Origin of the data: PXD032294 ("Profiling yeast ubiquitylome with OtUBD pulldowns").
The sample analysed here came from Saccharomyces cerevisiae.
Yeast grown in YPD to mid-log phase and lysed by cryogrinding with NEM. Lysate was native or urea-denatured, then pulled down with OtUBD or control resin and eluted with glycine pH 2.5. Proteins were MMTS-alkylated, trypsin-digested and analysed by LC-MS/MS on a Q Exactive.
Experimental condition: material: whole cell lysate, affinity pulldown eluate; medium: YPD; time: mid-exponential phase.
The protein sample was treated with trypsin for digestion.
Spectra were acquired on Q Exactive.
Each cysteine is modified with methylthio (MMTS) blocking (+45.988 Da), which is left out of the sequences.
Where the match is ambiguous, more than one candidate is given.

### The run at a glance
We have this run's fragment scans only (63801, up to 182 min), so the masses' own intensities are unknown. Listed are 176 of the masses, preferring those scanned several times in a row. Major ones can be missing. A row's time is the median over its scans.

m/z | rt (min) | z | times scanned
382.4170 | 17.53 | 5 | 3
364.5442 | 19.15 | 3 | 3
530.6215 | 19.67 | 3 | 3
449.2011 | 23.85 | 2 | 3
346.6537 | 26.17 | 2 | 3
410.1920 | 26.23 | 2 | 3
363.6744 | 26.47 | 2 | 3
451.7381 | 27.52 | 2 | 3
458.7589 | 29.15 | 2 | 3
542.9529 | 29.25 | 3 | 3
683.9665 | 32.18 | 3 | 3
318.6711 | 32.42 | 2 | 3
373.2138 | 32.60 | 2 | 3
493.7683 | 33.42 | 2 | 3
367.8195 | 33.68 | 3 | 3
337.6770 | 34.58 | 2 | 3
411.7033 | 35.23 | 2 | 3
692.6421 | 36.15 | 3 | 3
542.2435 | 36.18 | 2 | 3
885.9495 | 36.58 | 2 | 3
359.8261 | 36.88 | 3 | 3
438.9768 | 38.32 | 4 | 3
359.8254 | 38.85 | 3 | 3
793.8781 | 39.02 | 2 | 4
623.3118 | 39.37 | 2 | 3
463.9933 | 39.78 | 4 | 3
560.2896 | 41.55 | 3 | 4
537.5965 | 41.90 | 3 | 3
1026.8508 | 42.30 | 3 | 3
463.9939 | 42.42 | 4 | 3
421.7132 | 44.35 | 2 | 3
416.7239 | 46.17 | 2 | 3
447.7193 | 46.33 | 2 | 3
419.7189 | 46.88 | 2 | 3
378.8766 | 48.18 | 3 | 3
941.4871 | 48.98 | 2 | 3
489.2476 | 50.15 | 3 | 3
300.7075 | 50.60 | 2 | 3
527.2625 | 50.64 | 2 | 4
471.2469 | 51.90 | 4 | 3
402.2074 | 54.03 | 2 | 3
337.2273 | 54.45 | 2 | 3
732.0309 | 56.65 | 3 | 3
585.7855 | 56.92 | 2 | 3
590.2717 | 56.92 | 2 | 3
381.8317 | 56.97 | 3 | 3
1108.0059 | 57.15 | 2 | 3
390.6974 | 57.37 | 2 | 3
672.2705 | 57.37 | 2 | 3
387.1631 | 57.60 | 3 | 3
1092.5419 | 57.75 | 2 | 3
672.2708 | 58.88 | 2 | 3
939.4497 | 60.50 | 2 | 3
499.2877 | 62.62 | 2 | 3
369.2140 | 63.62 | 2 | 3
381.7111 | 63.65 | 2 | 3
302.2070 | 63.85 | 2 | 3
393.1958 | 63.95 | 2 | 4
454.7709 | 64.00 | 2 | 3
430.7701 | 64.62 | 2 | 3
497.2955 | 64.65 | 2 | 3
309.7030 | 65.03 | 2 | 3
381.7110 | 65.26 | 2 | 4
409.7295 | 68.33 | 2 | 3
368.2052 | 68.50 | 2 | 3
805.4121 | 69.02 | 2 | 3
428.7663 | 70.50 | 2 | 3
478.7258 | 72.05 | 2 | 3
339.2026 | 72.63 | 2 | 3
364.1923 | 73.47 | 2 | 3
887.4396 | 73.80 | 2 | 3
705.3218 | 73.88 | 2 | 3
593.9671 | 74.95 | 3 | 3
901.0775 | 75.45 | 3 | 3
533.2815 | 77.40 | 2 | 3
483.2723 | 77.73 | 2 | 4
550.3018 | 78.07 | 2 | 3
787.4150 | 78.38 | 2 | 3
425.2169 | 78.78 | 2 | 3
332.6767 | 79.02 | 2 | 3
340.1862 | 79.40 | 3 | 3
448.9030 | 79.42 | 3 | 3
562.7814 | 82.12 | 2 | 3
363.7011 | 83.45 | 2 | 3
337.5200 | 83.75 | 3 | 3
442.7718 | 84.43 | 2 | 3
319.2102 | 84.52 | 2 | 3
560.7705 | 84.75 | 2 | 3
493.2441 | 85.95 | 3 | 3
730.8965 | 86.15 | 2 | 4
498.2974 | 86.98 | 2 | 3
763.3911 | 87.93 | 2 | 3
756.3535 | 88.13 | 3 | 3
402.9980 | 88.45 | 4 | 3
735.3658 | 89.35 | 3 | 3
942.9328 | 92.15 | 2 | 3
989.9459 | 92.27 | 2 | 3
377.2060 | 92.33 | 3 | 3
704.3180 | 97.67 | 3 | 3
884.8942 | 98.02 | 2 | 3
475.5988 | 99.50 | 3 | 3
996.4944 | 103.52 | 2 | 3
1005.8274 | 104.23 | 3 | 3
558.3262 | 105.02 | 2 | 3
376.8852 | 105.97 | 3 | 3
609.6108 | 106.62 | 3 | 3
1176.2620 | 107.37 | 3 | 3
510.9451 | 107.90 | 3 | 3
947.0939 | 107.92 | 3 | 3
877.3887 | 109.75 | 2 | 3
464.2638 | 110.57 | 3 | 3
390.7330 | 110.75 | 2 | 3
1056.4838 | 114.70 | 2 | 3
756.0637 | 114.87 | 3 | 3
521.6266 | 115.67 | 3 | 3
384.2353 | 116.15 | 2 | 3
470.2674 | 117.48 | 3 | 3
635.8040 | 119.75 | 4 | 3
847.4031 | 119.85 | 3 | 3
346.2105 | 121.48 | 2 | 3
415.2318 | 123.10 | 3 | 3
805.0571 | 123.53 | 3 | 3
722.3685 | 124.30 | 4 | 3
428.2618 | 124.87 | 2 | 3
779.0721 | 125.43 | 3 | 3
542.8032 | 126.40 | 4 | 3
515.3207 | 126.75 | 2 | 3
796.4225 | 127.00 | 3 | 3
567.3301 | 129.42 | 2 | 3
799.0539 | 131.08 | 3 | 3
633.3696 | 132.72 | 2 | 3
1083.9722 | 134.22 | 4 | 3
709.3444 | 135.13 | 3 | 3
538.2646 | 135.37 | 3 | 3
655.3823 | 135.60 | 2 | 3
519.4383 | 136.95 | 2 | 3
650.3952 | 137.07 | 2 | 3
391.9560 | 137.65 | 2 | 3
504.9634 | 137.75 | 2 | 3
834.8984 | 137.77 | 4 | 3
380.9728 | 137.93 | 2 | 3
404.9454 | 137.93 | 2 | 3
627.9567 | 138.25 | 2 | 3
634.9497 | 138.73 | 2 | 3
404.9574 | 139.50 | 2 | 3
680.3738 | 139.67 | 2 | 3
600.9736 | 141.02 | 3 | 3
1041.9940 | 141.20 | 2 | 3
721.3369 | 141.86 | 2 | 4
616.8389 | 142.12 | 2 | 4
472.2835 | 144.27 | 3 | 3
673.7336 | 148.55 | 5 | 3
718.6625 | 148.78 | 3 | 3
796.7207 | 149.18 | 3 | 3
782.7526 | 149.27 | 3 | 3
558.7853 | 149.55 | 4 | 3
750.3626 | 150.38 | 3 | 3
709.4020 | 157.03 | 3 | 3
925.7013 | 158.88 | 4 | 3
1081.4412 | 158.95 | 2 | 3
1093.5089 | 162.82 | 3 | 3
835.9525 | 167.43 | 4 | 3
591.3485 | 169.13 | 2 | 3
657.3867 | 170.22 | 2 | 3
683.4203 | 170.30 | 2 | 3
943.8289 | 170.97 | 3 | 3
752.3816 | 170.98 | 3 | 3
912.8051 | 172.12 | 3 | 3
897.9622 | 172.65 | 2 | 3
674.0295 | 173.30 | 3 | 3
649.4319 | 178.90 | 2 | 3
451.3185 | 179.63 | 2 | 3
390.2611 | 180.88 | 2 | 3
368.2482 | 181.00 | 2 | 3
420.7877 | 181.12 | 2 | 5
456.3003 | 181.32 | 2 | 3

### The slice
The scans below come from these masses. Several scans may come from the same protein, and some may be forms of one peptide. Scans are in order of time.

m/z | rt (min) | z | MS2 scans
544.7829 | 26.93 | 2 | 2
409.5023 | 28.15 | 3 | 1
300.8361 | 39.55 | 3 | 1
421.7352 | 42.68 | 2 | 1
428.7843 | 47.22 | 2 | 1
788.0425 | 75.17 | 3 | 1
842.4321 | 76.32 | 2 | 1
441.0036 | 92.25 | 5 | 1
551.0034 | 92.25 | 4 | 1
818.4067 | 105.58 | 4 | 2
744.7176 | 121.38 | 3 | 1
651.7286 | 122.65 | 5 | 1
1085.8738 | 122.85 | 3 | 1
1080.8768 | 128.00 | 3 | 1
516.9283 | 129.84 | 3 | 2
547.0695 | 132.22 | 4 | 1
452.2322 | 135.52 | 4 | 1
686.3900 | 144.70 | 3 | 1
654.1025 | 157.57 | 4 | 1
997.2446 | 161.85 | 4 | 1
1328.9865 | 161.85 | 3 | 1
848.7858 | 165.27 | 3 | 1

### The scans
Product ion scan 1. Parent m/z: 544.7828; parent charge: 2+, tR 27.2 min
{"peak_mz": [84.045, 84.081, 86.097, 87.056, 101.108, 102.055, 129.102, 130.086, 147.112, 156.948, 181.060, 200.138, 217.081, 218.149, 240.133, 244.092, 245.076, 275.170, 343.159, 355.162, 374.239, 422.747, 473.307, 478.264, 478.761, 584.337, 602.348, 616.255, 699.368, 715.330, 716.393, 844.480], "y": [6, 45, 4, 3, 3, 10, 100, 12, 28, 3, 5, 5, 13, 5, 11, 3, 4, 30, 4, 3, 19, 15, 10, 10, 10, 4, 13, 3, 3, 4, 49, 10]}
Match: DEKNEVVGAK
Conf.: confident
Matched peaks: [(147.112, "y1"), (218.149, "y2"), (275.170, "y3"), (374.239, "y4"), (473.307, "y5"), (602.348, "y6"), (716.393, "y7"), (844.480, "y8"), (422.747, "y8²⁺"), (245.076, "b2"), (616.255, "b5"), (715.330, "b6"), (129.102, "y1-H2O"), (130.086, "y1-NH3"), (200.138, "y2-H2O"), (584.337, "y6-H2O"), (699.368, "y7-NH3"), (478.264, "y9-H2O²⁺"), (355.162, "b3-H2O"), (217.081, "a2"), (244.092, "NE internal"), (343.159, "NEV internal"), (84.045, "Imm-E-H2O"), (84.081, "Imm-K-NH3"), (87.056, "Imm-N"), (101.108, "Imm-K"), (102.055, "Imm-E")]

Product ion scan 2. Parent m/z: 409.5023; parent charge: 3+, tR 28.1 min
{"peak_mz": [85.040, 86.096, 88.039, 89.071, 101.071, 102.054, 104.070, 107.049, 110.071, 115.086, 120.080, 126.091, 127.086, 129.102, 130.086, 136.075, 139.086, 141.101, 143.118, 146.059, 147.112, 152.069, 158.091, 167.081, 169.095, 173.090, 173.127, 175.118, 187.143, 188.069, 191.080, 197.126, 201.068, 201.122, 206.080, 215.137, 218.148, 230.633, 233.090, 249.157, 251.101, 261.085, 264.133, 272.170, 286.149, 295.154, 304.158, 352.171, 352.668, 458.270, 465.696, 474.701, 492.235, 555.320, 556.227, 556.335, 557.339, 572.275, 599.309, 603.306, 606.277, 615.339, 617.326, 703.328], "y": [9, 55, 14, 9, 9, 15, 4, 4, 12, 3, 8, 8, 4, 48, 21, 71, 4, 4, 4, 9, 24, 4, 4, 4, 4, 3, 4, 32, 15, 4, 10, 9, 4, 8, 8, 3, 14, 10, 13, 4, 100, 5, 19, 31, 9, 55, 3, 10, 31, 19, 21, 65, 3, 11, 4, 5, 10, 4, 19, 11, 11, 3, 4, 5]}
Match: DYEDDERER
Conf.: confident
Matched peaks: [(175.118, "y1"), (304.158, "y2"), (230.633, "y3²⁺"), (295.154, "y4²⁺"), (352.668, "y5²⁺"), (474.701, "y7²⁺"), (556.227, "y8²⁺"), (158.091, "y1-NH3"), (286.149, "y2-H2O"), (572.275, "y4-NH3"), (465.696, "y7-H2O²⁺"), (261.085, "b2-H2O"), (88.039, "a1"), (251.101, "a2"), (102.054, "Imm-E"), (136.075, "Imm-Y")]

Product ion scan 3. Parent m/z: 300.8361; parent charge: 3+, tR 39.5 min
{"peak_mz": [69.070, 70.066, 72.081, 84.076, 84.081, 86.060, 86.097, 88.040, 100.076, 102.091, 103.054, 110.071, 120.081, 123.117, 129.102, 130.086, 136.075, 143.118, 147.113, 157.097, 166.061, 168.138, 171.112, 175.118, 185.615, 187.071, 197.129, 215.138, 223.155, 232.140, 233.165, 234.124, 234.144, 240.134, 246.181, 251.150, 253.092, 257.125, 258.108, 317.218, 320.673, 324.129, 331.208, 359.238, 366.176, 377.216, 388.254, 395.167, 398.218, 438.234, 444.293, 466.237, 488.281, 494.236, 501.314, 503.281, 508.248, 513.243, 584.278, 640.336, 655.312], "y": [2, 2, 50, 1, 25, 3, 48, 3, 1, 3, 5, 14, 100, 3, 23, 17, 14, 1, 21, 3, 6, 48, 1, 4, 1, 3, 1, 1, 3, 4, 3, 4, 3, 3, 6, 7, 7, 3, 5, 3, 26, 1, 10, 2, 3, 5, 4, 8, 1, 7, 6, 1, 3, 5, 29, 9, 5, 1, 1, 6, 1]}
Match: FIHDAAVK
Conf.: confident
Matched peaks: [(147.113, "y1"), (246.181, "y2"), (317.218, "y3"), (388.254, "y4"), (503.281, "y5"), (640.336, "y6"), (320.673, "y6²⁺"), (377.216, "y7²⁺"), (398.218, "b3"), (513.243, "b4"), (257.125, "b4²⁺"), (584.278, "b5"), (655.312, "b6"), (129.102, "y1-H2O"), (130.086, "y1-NH3"), (233.165, "a2"), (143.118, "AV-CO internal"), (171.112, "AV internal"), (187.071, "DA internal"), (223.155, "IH-CO internal"), (251.150, "IH internal"), (253.092, "HD internal"), (258.108, "DAA internal"), (324.129, "HDA internal"), (366.176, "IHD internal"), (395.167, "HDAA internal"), (72.081, "Imm-V"), (84.081, "Imm-K-NH3"), (86.097, "Imm-L/I"), (88.040, "Imm-D"), (110.071, "Imm-H"), (120.081, "Imm-F")]

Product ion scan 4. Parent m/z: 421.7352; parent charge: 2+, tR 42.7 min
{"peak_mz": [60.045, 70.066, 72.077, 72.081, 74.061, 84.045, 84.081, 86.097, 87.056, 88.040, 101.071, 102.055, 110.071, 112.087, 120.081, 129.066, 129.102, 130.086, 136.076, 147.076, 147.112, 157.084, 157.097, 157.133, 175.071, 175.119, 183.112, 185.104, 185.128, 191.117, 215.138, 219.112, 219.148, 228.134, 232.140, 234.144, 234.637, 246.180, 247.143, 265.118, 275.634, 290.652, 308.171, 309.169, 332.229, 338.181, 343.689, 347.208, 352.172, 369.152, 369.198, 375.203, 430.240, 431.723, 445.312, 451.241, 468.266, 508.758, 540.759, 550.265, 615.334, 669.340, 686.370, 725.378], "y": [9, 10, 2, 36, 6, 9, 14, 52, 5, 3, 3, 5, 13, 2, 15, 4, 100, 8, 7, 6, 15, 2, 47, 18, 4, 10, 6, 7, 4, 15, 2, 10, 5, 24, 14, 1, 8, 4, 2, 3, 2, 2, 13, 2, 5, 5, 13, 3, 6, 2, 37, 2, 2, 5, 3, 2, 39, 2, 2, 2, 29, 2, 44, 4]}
Match: GVAFVHGR
Conf.: confident
Matched peaks: [(175.119, "y1"), (232.140, "y2"), (369.198, "y3"), (468.266, "y4"), (234.637, "y4²⁺"), (615.334, "y5"), (308.171, "y5²⁺"), (686.370, "y6"), (343.689, "y6²⁺"), (157.097, "b2"), (228.134, "b3"), (375.203, "b4"), (352.172, "y3-NH3"), (451.241, "y4-NH3"), (669.340, "y6-NH3"), (129.102, "a2"), (347.208, "a4"), (191.117, "AF-CO internal"), (219.112, "AF internal"), (219.148, "FV-CO internal"), (247.143, "FV internal"), (72.081, "Imm-V"), (110.071, "Imm-H"), (112.087, "Imm-R-NH3"), (120.081, "Imm-F")]

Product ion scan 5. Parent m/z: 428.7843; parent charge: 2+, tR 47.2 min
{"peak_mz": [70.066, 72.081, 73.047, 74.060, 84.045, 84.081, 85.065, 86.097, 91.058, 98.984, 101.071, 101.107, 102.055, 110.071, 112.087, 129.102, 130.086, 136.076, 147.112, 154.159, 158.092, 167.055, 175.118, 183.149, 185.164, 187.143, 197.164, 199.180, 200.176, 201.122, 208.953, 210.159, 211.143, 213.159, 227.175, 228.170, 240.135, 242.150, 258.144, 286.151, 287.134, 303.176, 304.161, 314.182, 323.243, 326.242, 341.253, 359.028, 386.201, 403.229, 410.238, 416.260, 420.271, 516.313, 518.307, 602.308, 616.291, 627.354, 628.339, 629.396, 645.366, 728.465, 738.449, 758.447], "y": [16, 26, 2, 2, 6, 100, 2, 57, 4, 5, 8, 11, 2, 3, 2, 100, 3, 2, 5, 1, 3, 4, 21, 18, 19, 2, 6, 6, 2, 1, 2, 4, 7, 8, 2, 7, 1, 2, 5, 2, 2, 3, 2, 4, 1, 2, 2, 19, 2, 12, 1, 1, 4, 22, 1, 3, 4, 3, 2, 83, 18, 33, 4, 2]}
Match: KVLIVER
Conf.: confident
Matched peaks: [(175.118, "y1"), (304.161, "y2"), (403.229, "y3"), (516.313, "y4"), (629.396, "y5"), (728.465, "y6"), (228.170, "b2"), (341.253, "b3"), (158.092, "y1-NH3"), (286.151, "y2-H2O"), (287.134, "y2-NH3"), (386.201, "y3-NH3"), (210.159, "b2-H2O"), (211.143, "b2-NH3"), (323.243, "b3-H2O"), (101.107, "a1"), (200.176, "a2"), (420.271, "parent-NH3²⁺"), (185.164, "VL-CO internal"), (199.180, "LI-CO internal"), (213.159, "VL internal"), (227.175, "LI internal"), (326.242, "VLI internal"), (72.081, "Imm-V"), (84.045, "Imm-E-H2O"), (84.081, "Imm-K-NH3"), (86.097, "Imm-L/I"), (102.055, "Imm-E"), (112.087, "Imm-R-NH3")]

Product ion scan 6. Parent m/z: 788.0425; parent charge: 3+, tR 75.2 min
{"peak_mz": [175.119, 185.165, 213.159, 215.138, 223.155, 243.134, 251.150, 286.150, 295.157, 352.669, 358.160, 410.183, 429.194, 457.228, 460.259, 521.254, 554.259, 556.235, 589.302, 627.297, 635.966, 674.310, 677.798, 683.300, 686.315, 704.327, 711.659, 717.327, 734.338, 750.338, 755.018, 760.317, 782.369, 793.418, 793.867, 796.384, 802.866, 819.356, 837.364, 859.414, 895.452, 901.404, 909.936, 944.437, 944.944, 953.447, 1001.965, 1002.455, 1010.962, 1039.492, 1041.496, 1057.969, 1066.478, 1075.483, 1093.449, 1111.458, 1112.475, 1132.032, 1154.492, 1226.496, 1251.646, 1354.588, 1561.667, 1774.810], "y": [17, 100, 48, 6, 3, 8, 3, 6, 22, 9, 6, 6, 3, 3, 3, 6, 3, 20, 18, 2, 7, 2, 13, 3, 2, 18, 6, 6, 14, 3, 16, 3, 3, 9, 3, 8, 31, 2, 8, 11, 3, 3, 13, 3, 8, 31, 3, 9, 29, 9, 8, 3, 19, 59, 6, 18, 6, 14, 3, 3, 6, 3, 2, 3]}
Against scan 2, the neutral mass is about 1135.62 Da heavier. The peaks in common include scan 2's y1, y4²⁺, y5²⁺ and y8²⁺.
Match: VLEDSTIHIKDYEDDERER
Conf.: confident
Matched peaks: [(175.119, "y1"), (460.259, "y3"), (589.302, "y4"), (295.157, "y4²⁺"), (704.327, "y5"), (352.669, "y5²⁺"), (819.356, "y6"), (410.183, "y6²⁺"), (1111.458, "y8"), (556.235, "y8²⁺"), (1226.496, "y9"), (1354.588, "y10"), (677.798, "y10²⁺"), (734.338, "y11²⁺"), (802.866, "y12²⁺"), (859.414, "y13²⁺"), (909.936, "y14²⁺"), (953.447, "y15²⁺"), (1010.962, "y16²⁺"), (674.310, "y16³⁺"), (1075.483, "y17²⁺"), (717.327, "y17³⁺"), (1132.032, "y18²⁺"), (755.018, "y18³⁺"), (213.159, "b2"), (457.228, "b4"), (895.452, "b8"), (1251.646, "b11"), (286.150, "y2-H2O"), (686.315, "y5-H2O"), (1093.449, "y8-H2O"), (793.867, "y12-H2O²⁺"), (901.404, "y14-NH3²⁺"), (944.437, "y15-H2O²⁺"), (944.944, "y15-NH3²⁺"), (1001.965, "y16-H2O²⁺"), (1002.455, "y16-NH3²⁺"), (1066.478, "y17-H2O²⁺"), (627.297, "b6-H2O"), (185.165, "a2"), (782.369, "parent-NH3³⁺"), (215.138, "TI internal"), (223.155, "IH-CO internal"), (243.134, "LE internal"), (251.150, "IH internal"), (358.160, "LED internal")]
Probably co-isolated: HPEPSPDPIAVADTTSGSDQSTR, charge 3, m/z 789.04; its peaks: y7 750.338, y8 837.364, b10 1041.496, y11 1154.492

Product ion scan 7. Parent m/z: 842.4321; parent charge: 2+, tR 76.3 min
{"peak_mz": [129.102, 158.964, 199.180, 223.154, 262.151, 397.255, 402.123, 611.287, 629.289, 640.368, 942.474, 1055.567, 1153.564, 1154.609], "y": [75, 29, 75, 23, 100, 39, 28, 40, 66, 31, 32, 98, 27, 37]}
Match: DGNDKVLEDSTIHIK
Conf.: probable
Matched peaks: [(397.255, "y3"), (942.474, "y8"), (1055.567, "y9"), (402.123, "b4"), (629.289, "b6"), (129.102, "y1-H2O"), (611.287, "b6-H2O")]

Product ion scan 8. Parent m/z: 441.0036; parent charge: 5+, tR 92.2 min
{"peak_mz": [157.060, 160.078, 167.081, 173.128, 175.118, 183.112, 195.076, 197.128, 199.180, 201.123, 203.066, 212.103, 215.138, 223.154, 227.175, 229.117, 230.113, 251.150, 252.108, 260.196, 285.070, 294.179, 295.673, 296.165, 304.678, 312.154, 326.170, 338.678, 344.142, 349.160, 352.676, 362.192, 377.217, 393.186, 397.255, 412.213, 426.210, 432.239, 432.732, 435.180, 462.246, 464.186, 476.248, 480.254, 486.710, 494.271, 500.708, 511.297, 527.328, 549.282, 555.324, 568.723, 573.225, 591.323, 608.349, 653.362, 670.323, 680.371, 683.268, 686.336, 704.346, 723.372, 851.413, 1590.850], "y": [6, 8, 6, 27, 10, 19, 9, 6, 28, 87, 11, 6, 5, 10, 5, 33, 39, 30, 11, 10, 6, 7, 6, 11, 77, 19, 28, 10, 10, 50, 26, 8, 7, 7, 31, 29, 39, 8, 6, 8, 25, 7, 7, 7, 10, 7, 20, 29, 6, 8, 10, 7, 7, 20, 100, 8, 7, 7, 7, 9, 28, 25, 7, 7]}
Match: TQIHSHFCYSDLDPNHIK
Conf.: confident
Matched peaks: [(260.196, "y2"), (397.255, "y3"), (511.297, "y4"), (608.349, "y5"), (304.678, "y5²⁺"), (723.372, "y6"), (362.192, "y6²⁺"), (476.248, "y8²⁺"), (230.113, "b2"), (480.254, "b4"), (704.346, "b6"), (352.676, "b6²⁺"), (851.413, "b7"), (426.210, "b7²⁺"), (500.708, "b8²⁺"), (683.268, "b11²⁺"), (494.271, "y4-NH3"), (591.323, "y5-NH3"), (296.165, "y5-NH3²⁺"), (212.103, "b2-H2O"), (326.170, "b3-NH3"), (462.246, "b4-H2O"), (686.336, "b6-H2O"), (201.123, "DL-CO internal"), (203.066, "SD internal"), (223.154, "IH-CO internal"), (229.117, "DL internal"), (251.150, "IH internal"), (252.108, "NH internal"), (344.142, "DLD internal"), (349.160, "PNH internal"), (464.186, "DPNH internal")]

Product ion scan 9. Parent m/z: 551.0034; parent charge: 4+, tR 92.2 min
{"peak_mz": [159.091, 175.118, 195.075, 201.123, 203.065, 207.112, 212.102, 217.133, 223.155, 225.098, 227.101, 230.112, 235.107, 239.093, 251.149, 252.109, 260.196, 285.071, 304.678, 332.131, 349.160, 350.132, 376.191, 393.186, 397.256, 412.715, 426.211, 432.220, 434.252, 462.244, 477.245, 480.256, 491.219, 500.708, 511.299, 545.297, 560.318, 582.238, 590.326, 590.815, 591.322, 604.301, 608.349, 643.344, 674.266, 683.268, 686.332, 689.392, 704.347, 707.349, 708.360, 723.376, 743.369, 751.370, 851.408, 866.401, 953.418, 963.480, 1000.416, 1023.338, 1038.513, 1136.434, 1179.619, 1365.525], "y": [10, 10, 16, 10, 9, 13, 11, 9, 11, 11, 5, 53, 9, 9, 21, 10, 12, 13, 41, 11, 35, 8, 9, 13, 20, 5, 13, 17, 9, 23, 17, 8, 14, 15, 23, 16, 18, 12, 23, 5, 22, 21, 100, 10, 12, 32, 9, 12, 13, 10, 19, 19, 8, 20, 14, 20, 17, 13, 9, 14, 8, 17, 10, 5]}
Same neutral mass as scan 8, at another charge and at about the same time. Shared peaks include that scan's b8²⁺, b11²⁺, y2, y3, y4, y5, y5²⁺ and y6.
Match: TQIHSHFCYSDLDPNHIK
Conf.: confident
Matched peaks: [(260.196, "y2"), (397.256, "y3"), (511.299, "y4"), (608.349, "y5"), (304.678, "y5²⁺"), (723.376, "y6"), (1038.513, "y9"), (230.112, "b2"), (480.256, "b4"), (704.347, "b6"), (851.408, "b7"), (426.211, "b7²⁺"), (1000.416, "b8"), (500.708, "b8²⁺"), (582.238, "b9²⁺"), (1365.525, "b11"), (683.268, "b11²⁺"), (591.322, "y5-NH3"), (212.102, "b2-H2O"), (462.244, "b4-H2O"), (686.332, "b6-H2O"), (674.266, "b11-H2O²⁺"), (203.065, "SD internal"), (223.155, "IH-CO internal"), (225.098, "HS internal"), (251.149, "IH internal"), (252.109, "NH internal"), (349.160, "PNH internal")]

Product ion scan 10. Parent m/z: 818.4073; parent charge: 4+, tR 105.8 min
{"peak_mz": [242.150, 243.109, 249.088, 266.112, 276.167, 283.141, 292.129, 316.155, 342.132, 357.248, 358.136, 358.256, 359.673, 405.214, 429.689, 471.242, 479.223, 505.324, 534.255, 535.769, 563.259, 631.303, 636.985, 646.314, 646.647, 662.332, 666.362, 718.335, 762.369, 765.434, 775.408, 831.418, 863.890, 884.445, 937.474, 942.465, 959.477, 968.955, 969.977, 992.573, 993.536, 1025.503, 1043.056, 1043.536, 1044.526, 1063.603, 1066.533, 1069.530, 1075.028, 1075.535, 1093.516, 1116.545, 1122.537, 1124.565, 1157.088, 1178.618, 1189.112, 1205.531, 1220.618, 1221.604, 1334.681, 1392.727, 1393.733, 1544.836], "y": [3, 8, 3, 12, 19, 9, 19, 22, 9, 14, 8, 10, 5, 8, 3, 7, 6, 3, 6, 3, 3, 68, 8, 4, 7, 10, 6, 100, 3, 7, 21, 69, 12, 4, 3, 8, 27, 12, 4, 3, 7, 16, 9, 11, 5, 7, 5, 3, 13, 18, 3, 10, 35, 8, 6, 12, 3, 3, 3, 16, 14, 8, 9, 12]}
Match: NPAPM[Oxidation]HGHVILGSDHM[Oxidation]PILVYQISPEETR
Conf.: confident
Matched peaks: [(276.167, "y2"), (405.214, "y3"), (534.255, "y4"), (631.303, "y5"), (316.155, "y5²⁺"), (718.335, "y6"), (359.673, "y6²⁺"), (831.418, "y7"), (959.477, "y8"), (1122.537, "y9"), (1221.604, "y10"), (1334.681, "y11"), (1544.836, "y13"), (1044.526, "y18²⁺"), (283.141, "b3"), (429.689, "b8²⁺"), (479.223, "b9²⁺"), (535.769, "b10²⁺"), (863.890, "b16²⁺"), (968.955, "b18²⁺"), (646.314, "b18³⁺"), (1025.503, "b19²⁺"), (1075.028, "b20²⁺"), (1220.618, "b22²⁺"), (942.465, "y8-NH3"), (471.242, "y8-H2O²⁺"), (266.112, "b3-NH3"), (1066.533, "b20-NH3²⁺"), (242.150, "QI internal"), (292.129, "YQ internal"), (646.647, "b18³⁺+i"), (1075.535, "b20²⁺+i")]

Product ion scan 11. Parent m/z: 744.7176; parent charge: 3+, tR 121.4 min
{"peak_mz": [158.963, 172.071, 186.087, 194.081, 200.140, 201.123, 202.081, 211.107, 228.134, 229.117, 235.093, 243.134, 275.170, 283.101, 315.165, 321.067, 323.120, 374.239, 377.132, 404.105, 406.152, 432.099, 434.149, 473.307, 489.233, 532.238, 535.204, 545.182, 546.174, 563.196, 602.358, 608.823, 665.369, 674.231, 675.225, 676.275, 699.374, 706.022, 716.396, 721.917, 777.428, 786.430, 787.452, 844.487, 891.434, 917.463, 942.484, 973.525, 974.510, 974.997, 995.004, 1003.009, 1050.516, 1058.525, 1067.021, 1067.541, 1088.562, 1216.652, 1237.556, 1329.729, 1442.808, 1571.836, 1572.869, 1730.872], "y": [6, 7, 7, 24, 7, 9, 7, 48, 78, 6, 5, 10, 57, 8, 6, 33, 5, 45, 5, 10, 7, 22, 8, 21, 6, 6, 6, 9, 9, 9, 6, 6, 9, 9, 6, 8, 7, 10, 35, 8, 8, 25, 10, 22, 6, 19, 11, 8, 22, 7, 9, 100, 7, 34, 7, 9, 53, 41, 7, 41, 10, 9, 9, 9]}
Compared with scan 1, the neutral mass is about 1143.58 Da heavier. The peaks in common include scan 1's y3, y4, y5, y6, y7 and y8.
Match: VQGNCIEILKDEKNEVVGAK
Conf.: confident
Matched peaks: [(275.170, "y3"), (374.239, "y4"), (473.307, "y5"), (602.358, "y6"), (716.396, "y7"), (844.487, "y8"), (973.525, "y9"), (1088.562, "y10"), (1216.652, "y11"), (608.823, "y11²⁺"), (1329.729, "y12"), (665.369, "y12²⁺"), (1442.808, "y13"), (721.917, "y13²⁺"), (1571.836, "y14"), (786.430, "y14²⁺"), (917.463, "y16²⁺"), (974.510, "y17²⁺"), (1003.009, "y18²⁺"), (1067.021, "y19²⁺"), (228.134, "b2"), (201.123, "y2-NH3"), (699.374, "y7-NH3"), (777.428, "y14-H2O²⁺"), (1058.525, "y19-NH3²⁺"), (211.107, "b2-NH3"), (200.140, "a2"), (172.071, "GN internal"), (186.087, "QG internal"), (229.117, "EV internal"), (243.134, "IE internal"), (321.067, "GNC internal"), (377.132, "NCI internal"), (434.149, "GNCI internal")]

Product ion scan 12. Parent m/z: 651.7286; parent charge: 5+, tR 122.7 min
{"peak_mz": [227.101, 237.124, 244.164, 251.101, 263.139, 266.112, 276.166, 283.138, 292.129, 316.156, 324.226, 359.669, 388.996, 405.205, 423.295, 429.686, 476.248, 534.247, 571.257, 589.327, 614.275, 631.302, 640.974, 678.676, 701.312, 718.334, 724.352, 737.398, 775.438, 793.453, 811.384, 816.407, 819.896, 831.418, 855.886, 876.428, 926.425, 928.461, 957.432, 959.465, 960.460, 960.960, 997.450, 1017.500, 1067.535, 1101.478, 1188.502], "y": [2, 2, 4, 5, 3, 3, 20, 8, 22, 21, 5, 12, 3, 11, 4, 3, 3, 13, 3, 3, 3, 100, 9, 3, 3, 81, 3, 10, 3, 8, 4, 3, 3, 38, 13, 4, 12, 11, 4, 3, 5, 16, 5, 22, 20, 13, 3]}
Relative to scan 10, the neutral mass is about 15.99 Da lighter. Shared peaks include scan 10's y3, y4, y5, y5²⁺, y6, y6²⁺, y7 and y8. Shifted by that mass, divided by the ion's charge: scan 10's b16²⁺ to 855.886, b18²⁺ to 960.960, b18³⁺ to 640.974, b19²⁺ to 1017.500.
Match: NPAPM[Oxidation]HGHVILGSDHMPILVYQISPEETR
Conf.: probable
Matched peaks: [(276.166, "y2"), (405.205, "y3"), (534.247, "y4"), (631.302, "y5"), (316.156, "y5²⁺"), (718.334, "y6"), (359.669, "y6²⁺"), (831.418, "y7"), (959.465, "y8"), (283.138, "b3"), (429.686, "b8²⁺"), (957.432, "b9"), (855.886, "b16²⁺"), (960.960, "b18²⁺"), (640.974, "b18³⁺"), (1017.500, "b19²⁺"), (678.676, "b19³⁺"), (614.275, "y5-NH3"), (701.312, "y6-NH3"), (266.112, "b3-NH3"), (227.101, "PE internal"), (263.139, "VY internal"), (292.129, "YQ internal"), (324.226, "PIL internal"), (423.295, "PILV internal")]

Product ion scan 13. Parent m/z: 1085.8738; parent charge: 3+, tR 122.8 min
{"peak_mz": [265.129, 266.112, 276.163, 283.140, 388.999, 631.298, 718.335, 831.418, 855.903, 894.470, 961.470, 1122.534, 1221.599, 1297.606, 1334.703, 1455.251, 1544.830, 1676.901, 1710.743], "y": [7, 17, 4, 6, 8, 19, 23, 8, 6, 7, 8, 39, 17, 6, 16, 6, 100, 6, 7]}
Match: NPAPMHGHVILGSDHM[Oxidation]PILVYQISPEETR picked at isotope +1
Conf.: possible
Next best: NPAPM[Oxidation]HGHVILGSDHMPILVYQISPEETR picked at isotope +1 - possible
Positional isomers that this scan does not fully resolve.
Matched peaks under the best match: [(276.163, "y2"), (631.298, "y5"), (718.335, "y6"), (831.418, "y7"), (1122.534, "y9"), (1221.599, "y10"), (1334.703, "y11"), (1544.830, "y13"), (283.140, "b3"), (855.903, "b16²⁺"), (265.129, "b3-H2O"), (266.112, "b3-NH3")]

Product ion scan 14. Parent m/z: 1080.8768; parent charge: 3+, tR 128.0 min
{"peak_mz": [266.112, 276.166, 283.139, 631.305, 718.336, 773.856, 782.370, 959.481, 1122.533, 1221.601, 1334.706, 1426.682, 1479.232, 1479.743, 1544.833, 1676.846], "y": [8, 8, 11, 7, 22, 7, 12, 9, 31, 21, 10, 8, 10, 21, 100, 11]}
Match: NPAPMHGHVILGSDHMPILVYQISPEETR picked at isotope +2
Conf.: probable
Matched peaks: [(276.166, "y2"), (631.305, "y5"), (718.336, "y6"), (959.481, "y8"), (1122.533, "y9"), (1221.601, "y10"), (1334.706, "y11"), (1544.833, "y13"), (283.139, "b3"), (1426.682, "b14"), (782.370, "b15²⁺"), (266.112, "b3-NH3"), (773.856, "b15-NH3²⁺")]

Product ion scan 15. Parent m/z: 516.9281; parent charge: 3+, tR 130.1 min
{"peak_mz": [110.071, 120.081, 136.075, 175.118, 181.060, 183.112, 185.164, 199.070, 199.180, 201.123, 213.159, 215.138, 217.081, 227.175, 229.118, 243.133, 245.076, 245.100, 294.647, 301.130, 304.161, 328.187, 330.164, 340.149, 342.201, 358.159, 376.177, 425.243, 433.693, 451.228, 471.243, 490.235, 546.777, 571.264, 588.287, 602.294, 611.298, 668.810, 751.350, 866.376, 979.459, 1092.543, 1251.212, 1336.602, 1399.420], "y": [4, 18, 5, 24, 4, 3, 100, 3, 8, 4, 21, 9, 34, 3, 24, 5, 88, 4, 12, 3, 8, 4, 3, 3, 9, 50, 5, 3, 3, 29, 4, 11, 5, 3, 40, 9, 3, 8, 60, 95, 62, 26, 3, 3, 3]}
Match: VLDELLDYHFER
Conf.: confident
Matched peaks: [(175.118, "y1"), (304.161, "y2"), (451.228, "y3"), (588.287, "y4"), (294.647, "y4²⁺"), (751.350, "y5"), (376.177, "y5²⁺"), (866.376, "y6"), (433.693, "y6²⁺"), (979.459, "y7"), (490.235, "y7²⁺"), (1092.543, "y8"), (546.777, "y8²⁺"), (611.298, "y9²⁺"), (1336.602, "y10"), (668.810, "y10²⁺"), (213.159, "b2"), (328.187, "b3"), (571.264, "y4-NH3"), (602.294, "y9-H2O²⁺"), (185.164, "a2"), (199.180, "LL-CO internal"), (201.123, "LD-CO internal"), (215.138, "EL-CO internal"), (217.081, "DE-CO internal"), (227.175, "LL internal"), (229.118, "LD internal"), (243.133, "EL internal"), (245.076, "DE internal"), (301.130, "YH internal"), (340.149, "LDE-H2O internal"), (342.201, "LLD internal"), (358.159, "LDE internal"), (471.243, "LDEL internal"), (110.071, "Imm-H"), (120.081, "Imm-F"), (136.075, "Imm-Y")]

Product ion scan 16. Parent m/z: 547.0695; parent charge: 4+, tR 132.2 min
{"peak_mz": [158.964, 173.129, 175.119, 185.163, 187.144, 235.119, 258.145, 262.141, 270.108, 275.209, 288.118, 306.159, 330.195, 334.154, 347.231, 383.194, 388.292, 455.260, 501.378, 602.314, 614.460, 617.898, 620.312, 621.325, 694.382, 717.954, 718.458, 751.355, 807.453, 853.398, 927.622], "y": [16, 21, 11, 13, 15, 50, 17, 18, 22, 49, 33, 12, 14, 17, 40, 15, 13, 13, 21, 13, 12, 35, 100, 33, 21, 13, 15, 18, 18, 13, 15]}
Match: HPLTGGGMTVGLHDVVLLIKK
Conf.: probable
Matched peaks: [(275.209, "y2"), (388.292, "y3"), (501.378, "y4"), (614.460, "y5"), (927.622, "y8"), (617.898, "y11²⁺"), (717.954, "y13²⁺"), (235.119, "b2"), (620.312, "b7"), (751.355, "b8"), (330.195, "b3-H2O"), (258.145, "TVG internal"), (718.458, "y13²⁺+i")]

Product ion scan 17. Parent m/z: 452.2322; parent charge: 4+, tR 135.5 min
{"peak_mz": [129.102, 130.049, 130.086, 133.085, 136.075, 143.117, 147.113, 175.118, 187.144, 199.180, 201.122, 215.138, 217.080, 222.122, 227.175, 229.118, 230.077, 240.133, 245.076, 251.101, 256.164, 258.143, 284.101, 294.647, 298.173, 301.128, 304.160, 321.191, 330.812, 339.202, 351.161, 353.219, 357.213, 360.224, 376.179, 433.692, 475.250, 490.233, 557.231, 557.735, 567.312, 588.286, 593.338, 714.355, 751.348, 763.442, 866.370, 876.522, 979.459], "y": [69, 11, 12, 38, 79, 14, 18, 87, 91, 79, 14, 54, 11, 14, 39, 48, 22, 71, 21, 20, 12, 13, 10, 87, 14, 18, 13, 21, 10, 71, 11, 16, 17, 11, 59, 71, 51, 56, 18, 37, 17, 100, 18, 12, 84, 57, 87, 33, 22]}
Against scan 15, the neutral mass is about 257.14 Da heavier. The peaks in common include that scan's y4, y4²⁺, y5, y5²⁺, y6, y6²⁺, y7 and y7²⁺.
Match: EKVLDELLDYHFER
Conf.: confident
Matched peaks: [(175.118, "y1"), (304.160, "y2"), (588.286, "y4"), (294.647, "y4²⁺"), (751.348, "y5"), (376.179, "y5²⁺"), (866.370, "y6"), (433.692, "y6²⁺"), (979.459, "y7"), (490.233, "y7²⁺"), (258.143, "b2"), (357.213, "b3"), (240.133, "b2-H2O"), (339.202, "b3-H2O"), (567.312, "b5-H2O"), (199.180, "LL-CO internal"), (201.122, "LD-CO internal"), (217.080, "DE-CO internal"), (227.175, "LL internal"), (229.118, "LD internal"), (245.076, "DE internal"), (301.128, "YH internal"), (136.075, "Imm-Y")]

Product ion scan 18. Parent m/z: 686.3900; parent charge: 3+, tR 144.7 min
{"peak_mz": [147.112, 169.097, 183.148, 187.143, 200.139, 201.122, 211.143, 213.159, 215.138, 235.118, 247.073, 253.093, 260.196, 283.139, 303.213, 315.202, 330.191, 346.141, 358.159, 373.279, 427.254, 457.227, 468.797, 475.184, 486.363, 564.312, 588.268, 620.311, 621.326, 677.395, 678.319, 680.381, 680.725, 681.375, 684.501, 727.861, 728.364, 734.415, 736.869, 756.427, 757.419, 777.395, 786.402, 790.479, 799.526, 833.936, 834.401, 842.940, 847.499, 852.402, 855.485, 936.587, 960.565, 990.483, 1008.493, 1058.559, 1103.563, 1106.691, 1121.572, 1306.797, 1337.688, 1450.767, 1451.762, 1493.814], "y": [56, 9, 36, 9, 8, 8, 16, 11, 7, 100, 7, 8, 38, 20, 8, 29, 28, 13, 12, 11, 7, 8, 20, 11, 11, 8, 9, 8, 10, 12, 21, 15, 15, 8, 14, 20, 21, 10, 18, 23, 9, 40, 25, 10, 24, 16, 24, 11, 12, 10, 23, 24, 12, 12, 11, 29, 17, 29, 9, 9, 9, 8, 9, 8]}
Against scan 16, the neutral mass is about 128.10 Da lighter. The peaks in common include scan 16's b2 and b7. Shifted by that mass: that scan's y2 to 147.112 (y1 here), y3 to 260.196 (y2 here), y4 to 373.279 (y3 here), y5 to 486.363 (y4 here), y8 to 799.526 (y7 here).
Match: HPLTGGGMTVGLHDVVLLIK
Conf.: confident
Matched peaks: [(147.112, "y1"), (260.196, "y2"), (373.279, "y3"), (187.143, "y3²⁺"), (486.363, "y4"), (684.501, "y6"), (799.526, "y7"), (936.587, "y8"), (468.797, "y8²⁺"), (1106.691, "y10"), (1306.797, "y12"), (855.485, "y17²⁺"), (235.118, "b2"), (620.311, "b7"), (852.402, "b9"), (1008.493, "b11"), (1121.572, "b12"), (736.869, "b15²⁺"), (786.402, "b16²⁺"), (842.940, "b17²⁺"), (330.191, "b3-H2O"), (834.401, "b9-H2O"), (990.483, "b11-H2O"), (1103.563, "b12-H2O"), (678.319, "b14-H2O²⁺"), (727.861, "b15-H2O²⁺"), (777.395, "b16-H2O²⁺"), (833.936, "b17-H2O²⁺"), (680.381, "parent-H2O³⁺"), (183.148, "PL-CO internal"), (201.122, "TV internal"), (211.143, "PL internal"), (213.159, "VL internal"), (215.138, "LT internal"), (253.093, "HD internal"), (427.254, "DVVL internal"), (728.364, "b15-H2O²⁺+i")]

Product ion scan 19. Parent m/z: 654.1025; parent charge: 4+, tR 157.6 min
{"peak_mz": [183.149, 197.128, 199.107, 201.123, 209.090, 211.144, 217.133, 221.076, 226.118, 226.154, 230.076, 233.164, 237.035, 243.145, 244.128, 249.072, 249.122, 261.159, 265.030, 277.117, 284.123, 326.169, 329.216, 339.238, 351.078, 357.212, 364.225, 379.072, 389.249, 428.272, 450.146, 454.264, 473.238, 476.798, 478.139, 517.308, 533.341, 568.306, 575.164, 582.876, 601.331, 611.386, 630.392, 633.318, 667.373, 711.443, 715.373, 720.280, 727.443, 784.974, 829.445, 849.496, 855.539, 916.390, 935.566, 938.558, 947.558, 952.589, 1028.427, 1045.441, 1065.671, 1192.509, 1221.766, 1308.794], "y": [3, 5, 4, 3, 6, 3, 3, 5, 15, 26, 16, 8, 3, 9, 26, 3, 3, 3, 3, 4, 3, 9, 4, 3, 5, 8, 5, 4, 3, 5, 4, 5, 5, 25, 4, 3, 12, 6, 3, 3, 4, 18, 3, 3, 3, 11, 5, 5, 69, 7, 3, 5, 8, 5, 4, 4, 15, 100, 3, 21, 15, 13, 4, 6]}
Match: GGDCVNKPVEFLSGVLPKPLQLTR
Conf.: confident
Matched peaks: [(389.249, "y3"), (517.308, "y4"), (630.392, "y5"), (727.443, "y6"), (364.225, "y6²⁺"), (855.539, "y7"), (428.272, "y7²⁺"), (952.589, "y8"), (476.798, "y8²⁺"), (1065.671, "y9"), (533.341, "y9²⁺"), (582.876, "y10²⁺"), (1221.766, "y11"), (611.386, "y11²⁺"), (1308.794, "y12"), (711.443, "y13²⁺"), (784.974, "y14²⁺"), (849.496, "y15²⁺"), (947.558, "y17²⁺"), (230.076, "b3"), (379.072, "b4"), (478.139, "b5"), (720.280, "b7"), (916.390, "b9"), (1045.441, "b10"), (1192.509, "b11"), (935.566, "y8-NH3"), (938.558, "y17-H2O²⁺"), (351.078, "a4"), (450.146, "a5"), (183.149, "LP-CO internal"), (197.128, "PV internal"), (201.123, "LS internal"), (211.144, "LP internal"), (221.076, "CV-CO internal"), (226.118, "SGV-H2O internal"), (226.154, "KP internal"), (233.164, "FL-CO internal"), (237.035, "DC-CO internal"), (243.145, "NK internal"), (244.128, "SGV internal"), (249.072, "CV internal"), (249.122, "EF-CO internal"), (261.159, "FL internal"), (265.030, "DC internal"), (277.117, "EF internal"), (326.169, "PVE internal"), (339.238, "LPK internal"), (357.212, "LSGV internal"), (454.264, "KPVE internal"), (473.238, "PVEF internal")]

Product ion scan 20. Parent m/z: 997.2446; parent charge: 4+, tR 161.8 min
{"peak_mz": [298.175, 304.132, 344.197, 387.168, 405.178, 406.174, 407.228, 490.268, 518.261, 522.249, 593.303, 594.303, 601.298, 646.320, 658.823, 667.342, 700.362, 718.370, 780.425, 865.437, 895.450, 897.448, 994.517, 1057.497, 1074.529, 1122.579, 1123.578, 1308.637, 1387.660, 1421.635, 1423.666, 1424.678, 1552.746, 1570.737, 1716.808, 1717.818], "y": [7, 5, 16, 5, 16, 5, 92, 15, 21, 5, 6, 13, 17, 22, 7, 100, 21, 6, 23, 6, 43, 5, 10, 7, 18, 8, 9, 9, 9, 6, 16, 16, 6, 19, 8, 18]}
Match: SLGM[Oxidation]IQSINNIEAYPVTGYTVFFN[Deamidated]GEQVDIPYPYK picked at isotope +1
Conf.: probable
Matched peaks: [(407.228, "y3"), (667.342, "y5"), (780.425, "y6"), (895.450, "y7"), (994.517, "y8"), (1122.579, "y9"), (1308.637, "y11"), (1423.666, "y12"), (1570.737, "y13"), (1717.818, "y14"), (405.178, "b4"), (518.261, "b5"), (646.320, "b6"), (1074.529, "b10"), (387.168, "b4-H2O"), (1057.497, "b10-NH3"), (490.268, "a5"), (298.175, "PVT internal"), (1123.578, "y9+i"), (1424.678, "y12+i")]

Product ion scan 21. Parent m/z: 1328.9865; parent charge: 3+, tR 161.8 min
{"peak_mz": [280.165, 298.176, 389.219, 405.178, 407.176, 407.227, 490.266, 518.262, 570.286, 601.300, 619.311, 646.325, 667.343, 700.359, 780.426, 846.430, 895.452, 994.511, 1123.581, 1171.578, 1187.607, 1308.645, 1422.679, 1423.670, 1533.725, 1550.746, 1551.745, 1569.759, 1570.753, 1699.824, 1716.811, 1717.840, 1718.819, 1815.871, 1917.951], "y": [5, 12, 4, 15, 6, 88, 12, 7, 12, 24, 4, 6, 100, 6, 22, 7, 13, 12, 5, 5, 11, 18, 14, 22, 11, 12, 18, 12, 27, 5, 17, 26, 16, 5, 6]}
Match: SLGM[Oxidation]IQSINNIEAYPVTGYTVFFNGEQVDIPYPYK picked at isotope +1
Conf.: confident
Matched peaks: [(407.227, "y3"), (570.286, "y4"), (667.343, "y5"), (780.426, "y6"), (895.452, "y7"), (994.511, "y8"), (1308.645, "y11"), (1422.679, "y12"), (1569.759, "y13"), (1716.811, "y14"), (1815.871, "y15"), (405.178, "b4"), (518.262, "b5"), (646.325, "b6"), (846.430, "b8"), (1187.607, "b11"), (1550.746, "b14"), (389.219, "y3-H2O"), (1551.745, "y13-H2O"), (1533.725, "b14-NH3"), (490.266, "a5"), (280.165, "PVT-H2O internal"), (298.176, "PVT internal"), (1570.753, "y13+i")]

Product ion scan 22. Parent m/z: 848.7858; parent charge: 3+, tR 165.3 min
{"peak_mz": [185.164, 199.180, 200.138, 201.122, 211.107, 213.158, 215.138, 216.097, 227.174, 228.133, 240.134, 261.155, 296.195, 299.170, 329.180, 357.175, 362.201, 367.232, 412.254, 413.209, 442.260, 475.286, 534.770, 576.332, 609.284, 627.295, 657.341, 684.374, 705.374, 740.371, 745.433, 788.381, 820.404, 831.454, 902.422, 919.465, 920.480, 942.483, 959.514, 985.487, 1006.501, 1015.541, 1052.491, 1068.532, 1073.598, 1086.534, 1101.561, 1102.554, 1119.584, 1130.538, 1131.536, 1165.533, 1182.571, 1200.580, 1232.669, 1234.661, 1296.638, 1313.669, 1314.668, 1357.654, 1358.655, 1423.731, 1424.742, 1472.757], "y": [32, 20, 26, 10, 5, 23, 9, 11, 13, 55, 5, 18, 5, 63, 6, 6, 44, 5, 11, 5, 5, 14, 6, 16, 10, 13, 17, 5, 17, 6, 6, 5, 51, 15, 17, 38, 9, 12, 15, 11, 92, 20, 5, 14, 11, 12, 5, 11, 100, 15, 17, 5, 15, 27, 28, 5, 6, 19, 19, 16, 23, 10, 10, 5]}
Match: NLEAVRPSCIIDIIQSGENLALK picked at isotope +2
Conf.: possible
Matched peaks: [(831.454, "y8"), (959.514, "y9"), (228.133, "b2"), (357.175, "b3"), (1357.654, "b12"), (942.483, "y9-NH3"), (211.107, "b2-NH3"), (919.465, "b17-H2O²⁺"), (200.138, "a2"), (329.180, "a3"), (1358.655, "b12+i")]

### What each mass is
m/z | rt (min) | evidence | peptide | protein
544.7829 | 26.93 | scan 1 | DEKNEVVGAK | ERG1
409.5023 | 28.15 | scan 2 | DYEDDERER | ERG1
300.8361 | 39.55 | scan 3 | FIHDAAVK | MET6
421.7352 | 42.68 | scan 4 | GVAFVHGR | ERG1
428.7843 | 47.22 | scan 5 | KVLIVER | ERG1
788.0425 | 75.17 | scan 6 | VLEDSTIHIKDYEDDERER | ERG1
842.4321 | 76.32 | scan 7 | DGNDKVLEDSTIHIK | ERG1
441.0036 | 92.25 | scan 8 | TQIHSHFCYSDLDPNHIK | MET6
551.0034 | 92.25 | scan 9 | TQIHSHFCYSDLDPNHIK | MET6
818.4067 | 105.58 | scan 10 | NPAPM[Oxidation]HGHVILGSDHM[Oxidation]PILVYQISPEETR | ERG1
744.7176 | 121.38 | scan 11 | VQGNCIEILKDEKNEVVGAK | ERG1
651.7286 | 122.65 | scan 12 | NPAPM[Oxidation]HGHVILGSDHMPILVYQISPEETR | ERG1
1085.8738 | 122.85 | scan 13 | NPAPMHGHVILGSDHM[Oxidation]PILVYQISPEETR picked at isotope +1 (site uncertain) | ERG1
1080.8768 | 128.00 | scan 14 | NPAPMHGHVILGSDHMPILVYQISPEETR picked at isotope +2 | ERG1
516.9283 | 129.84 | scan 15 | VLDELLDYHFER | ERG1
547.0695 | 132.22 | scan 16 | HPLTGGGMTVGLHDVVLLIKK | ERG1
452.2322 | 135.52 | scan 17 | EKVLDELLDYHFER | ERG1
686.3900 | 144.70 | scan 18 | HPLTGGGMTVGLHDVVLLIK | ERG1
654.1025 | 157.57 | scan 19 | GGDCVNKPVEFLSGVLPKPLQLTR | ERG1
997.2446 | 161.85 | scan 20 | SLGM[Oxidation]IQSINNIEAYPVTGYTVFFN[Deamidated]GEQVDIPYPYK picked at isotope +1 | ERG1
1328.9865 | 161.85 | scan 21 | SLGM[Oxidation]IQSINNIEAYPVTGYTVFFNGEQVDIPYPYK picked at isotope +1 | ERG1
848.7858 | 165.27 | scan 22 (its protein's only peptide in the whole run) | NLEAVRPSCIIDIIQSGENLALK picked at isotope +2 (uncertain) | NCS6, if the peptide is right (rests on one peptide)

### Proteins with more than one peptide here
- Scans 1, 2, 4, 5, 6, 7, 10, 11, 12, 13, 14, 15, 16, 17, 18, 19, 20 and 21: 14 peptides of Squalene epoxidase ERG1 (ERG1, P32476). These scans cover residues 43-49, 72-106, 121-152, 170-189, 241-269, 341-361, 371-384 and 423-446 of its 496 residues.
- Scans 3, 8 and 9: 2 peptides of 5-methyltetrahydropteroyltriglutamate--homocysteine methyltransferase (MET6, P05694). These scans cover residues 399-406 and 650-667 of its 767 residues.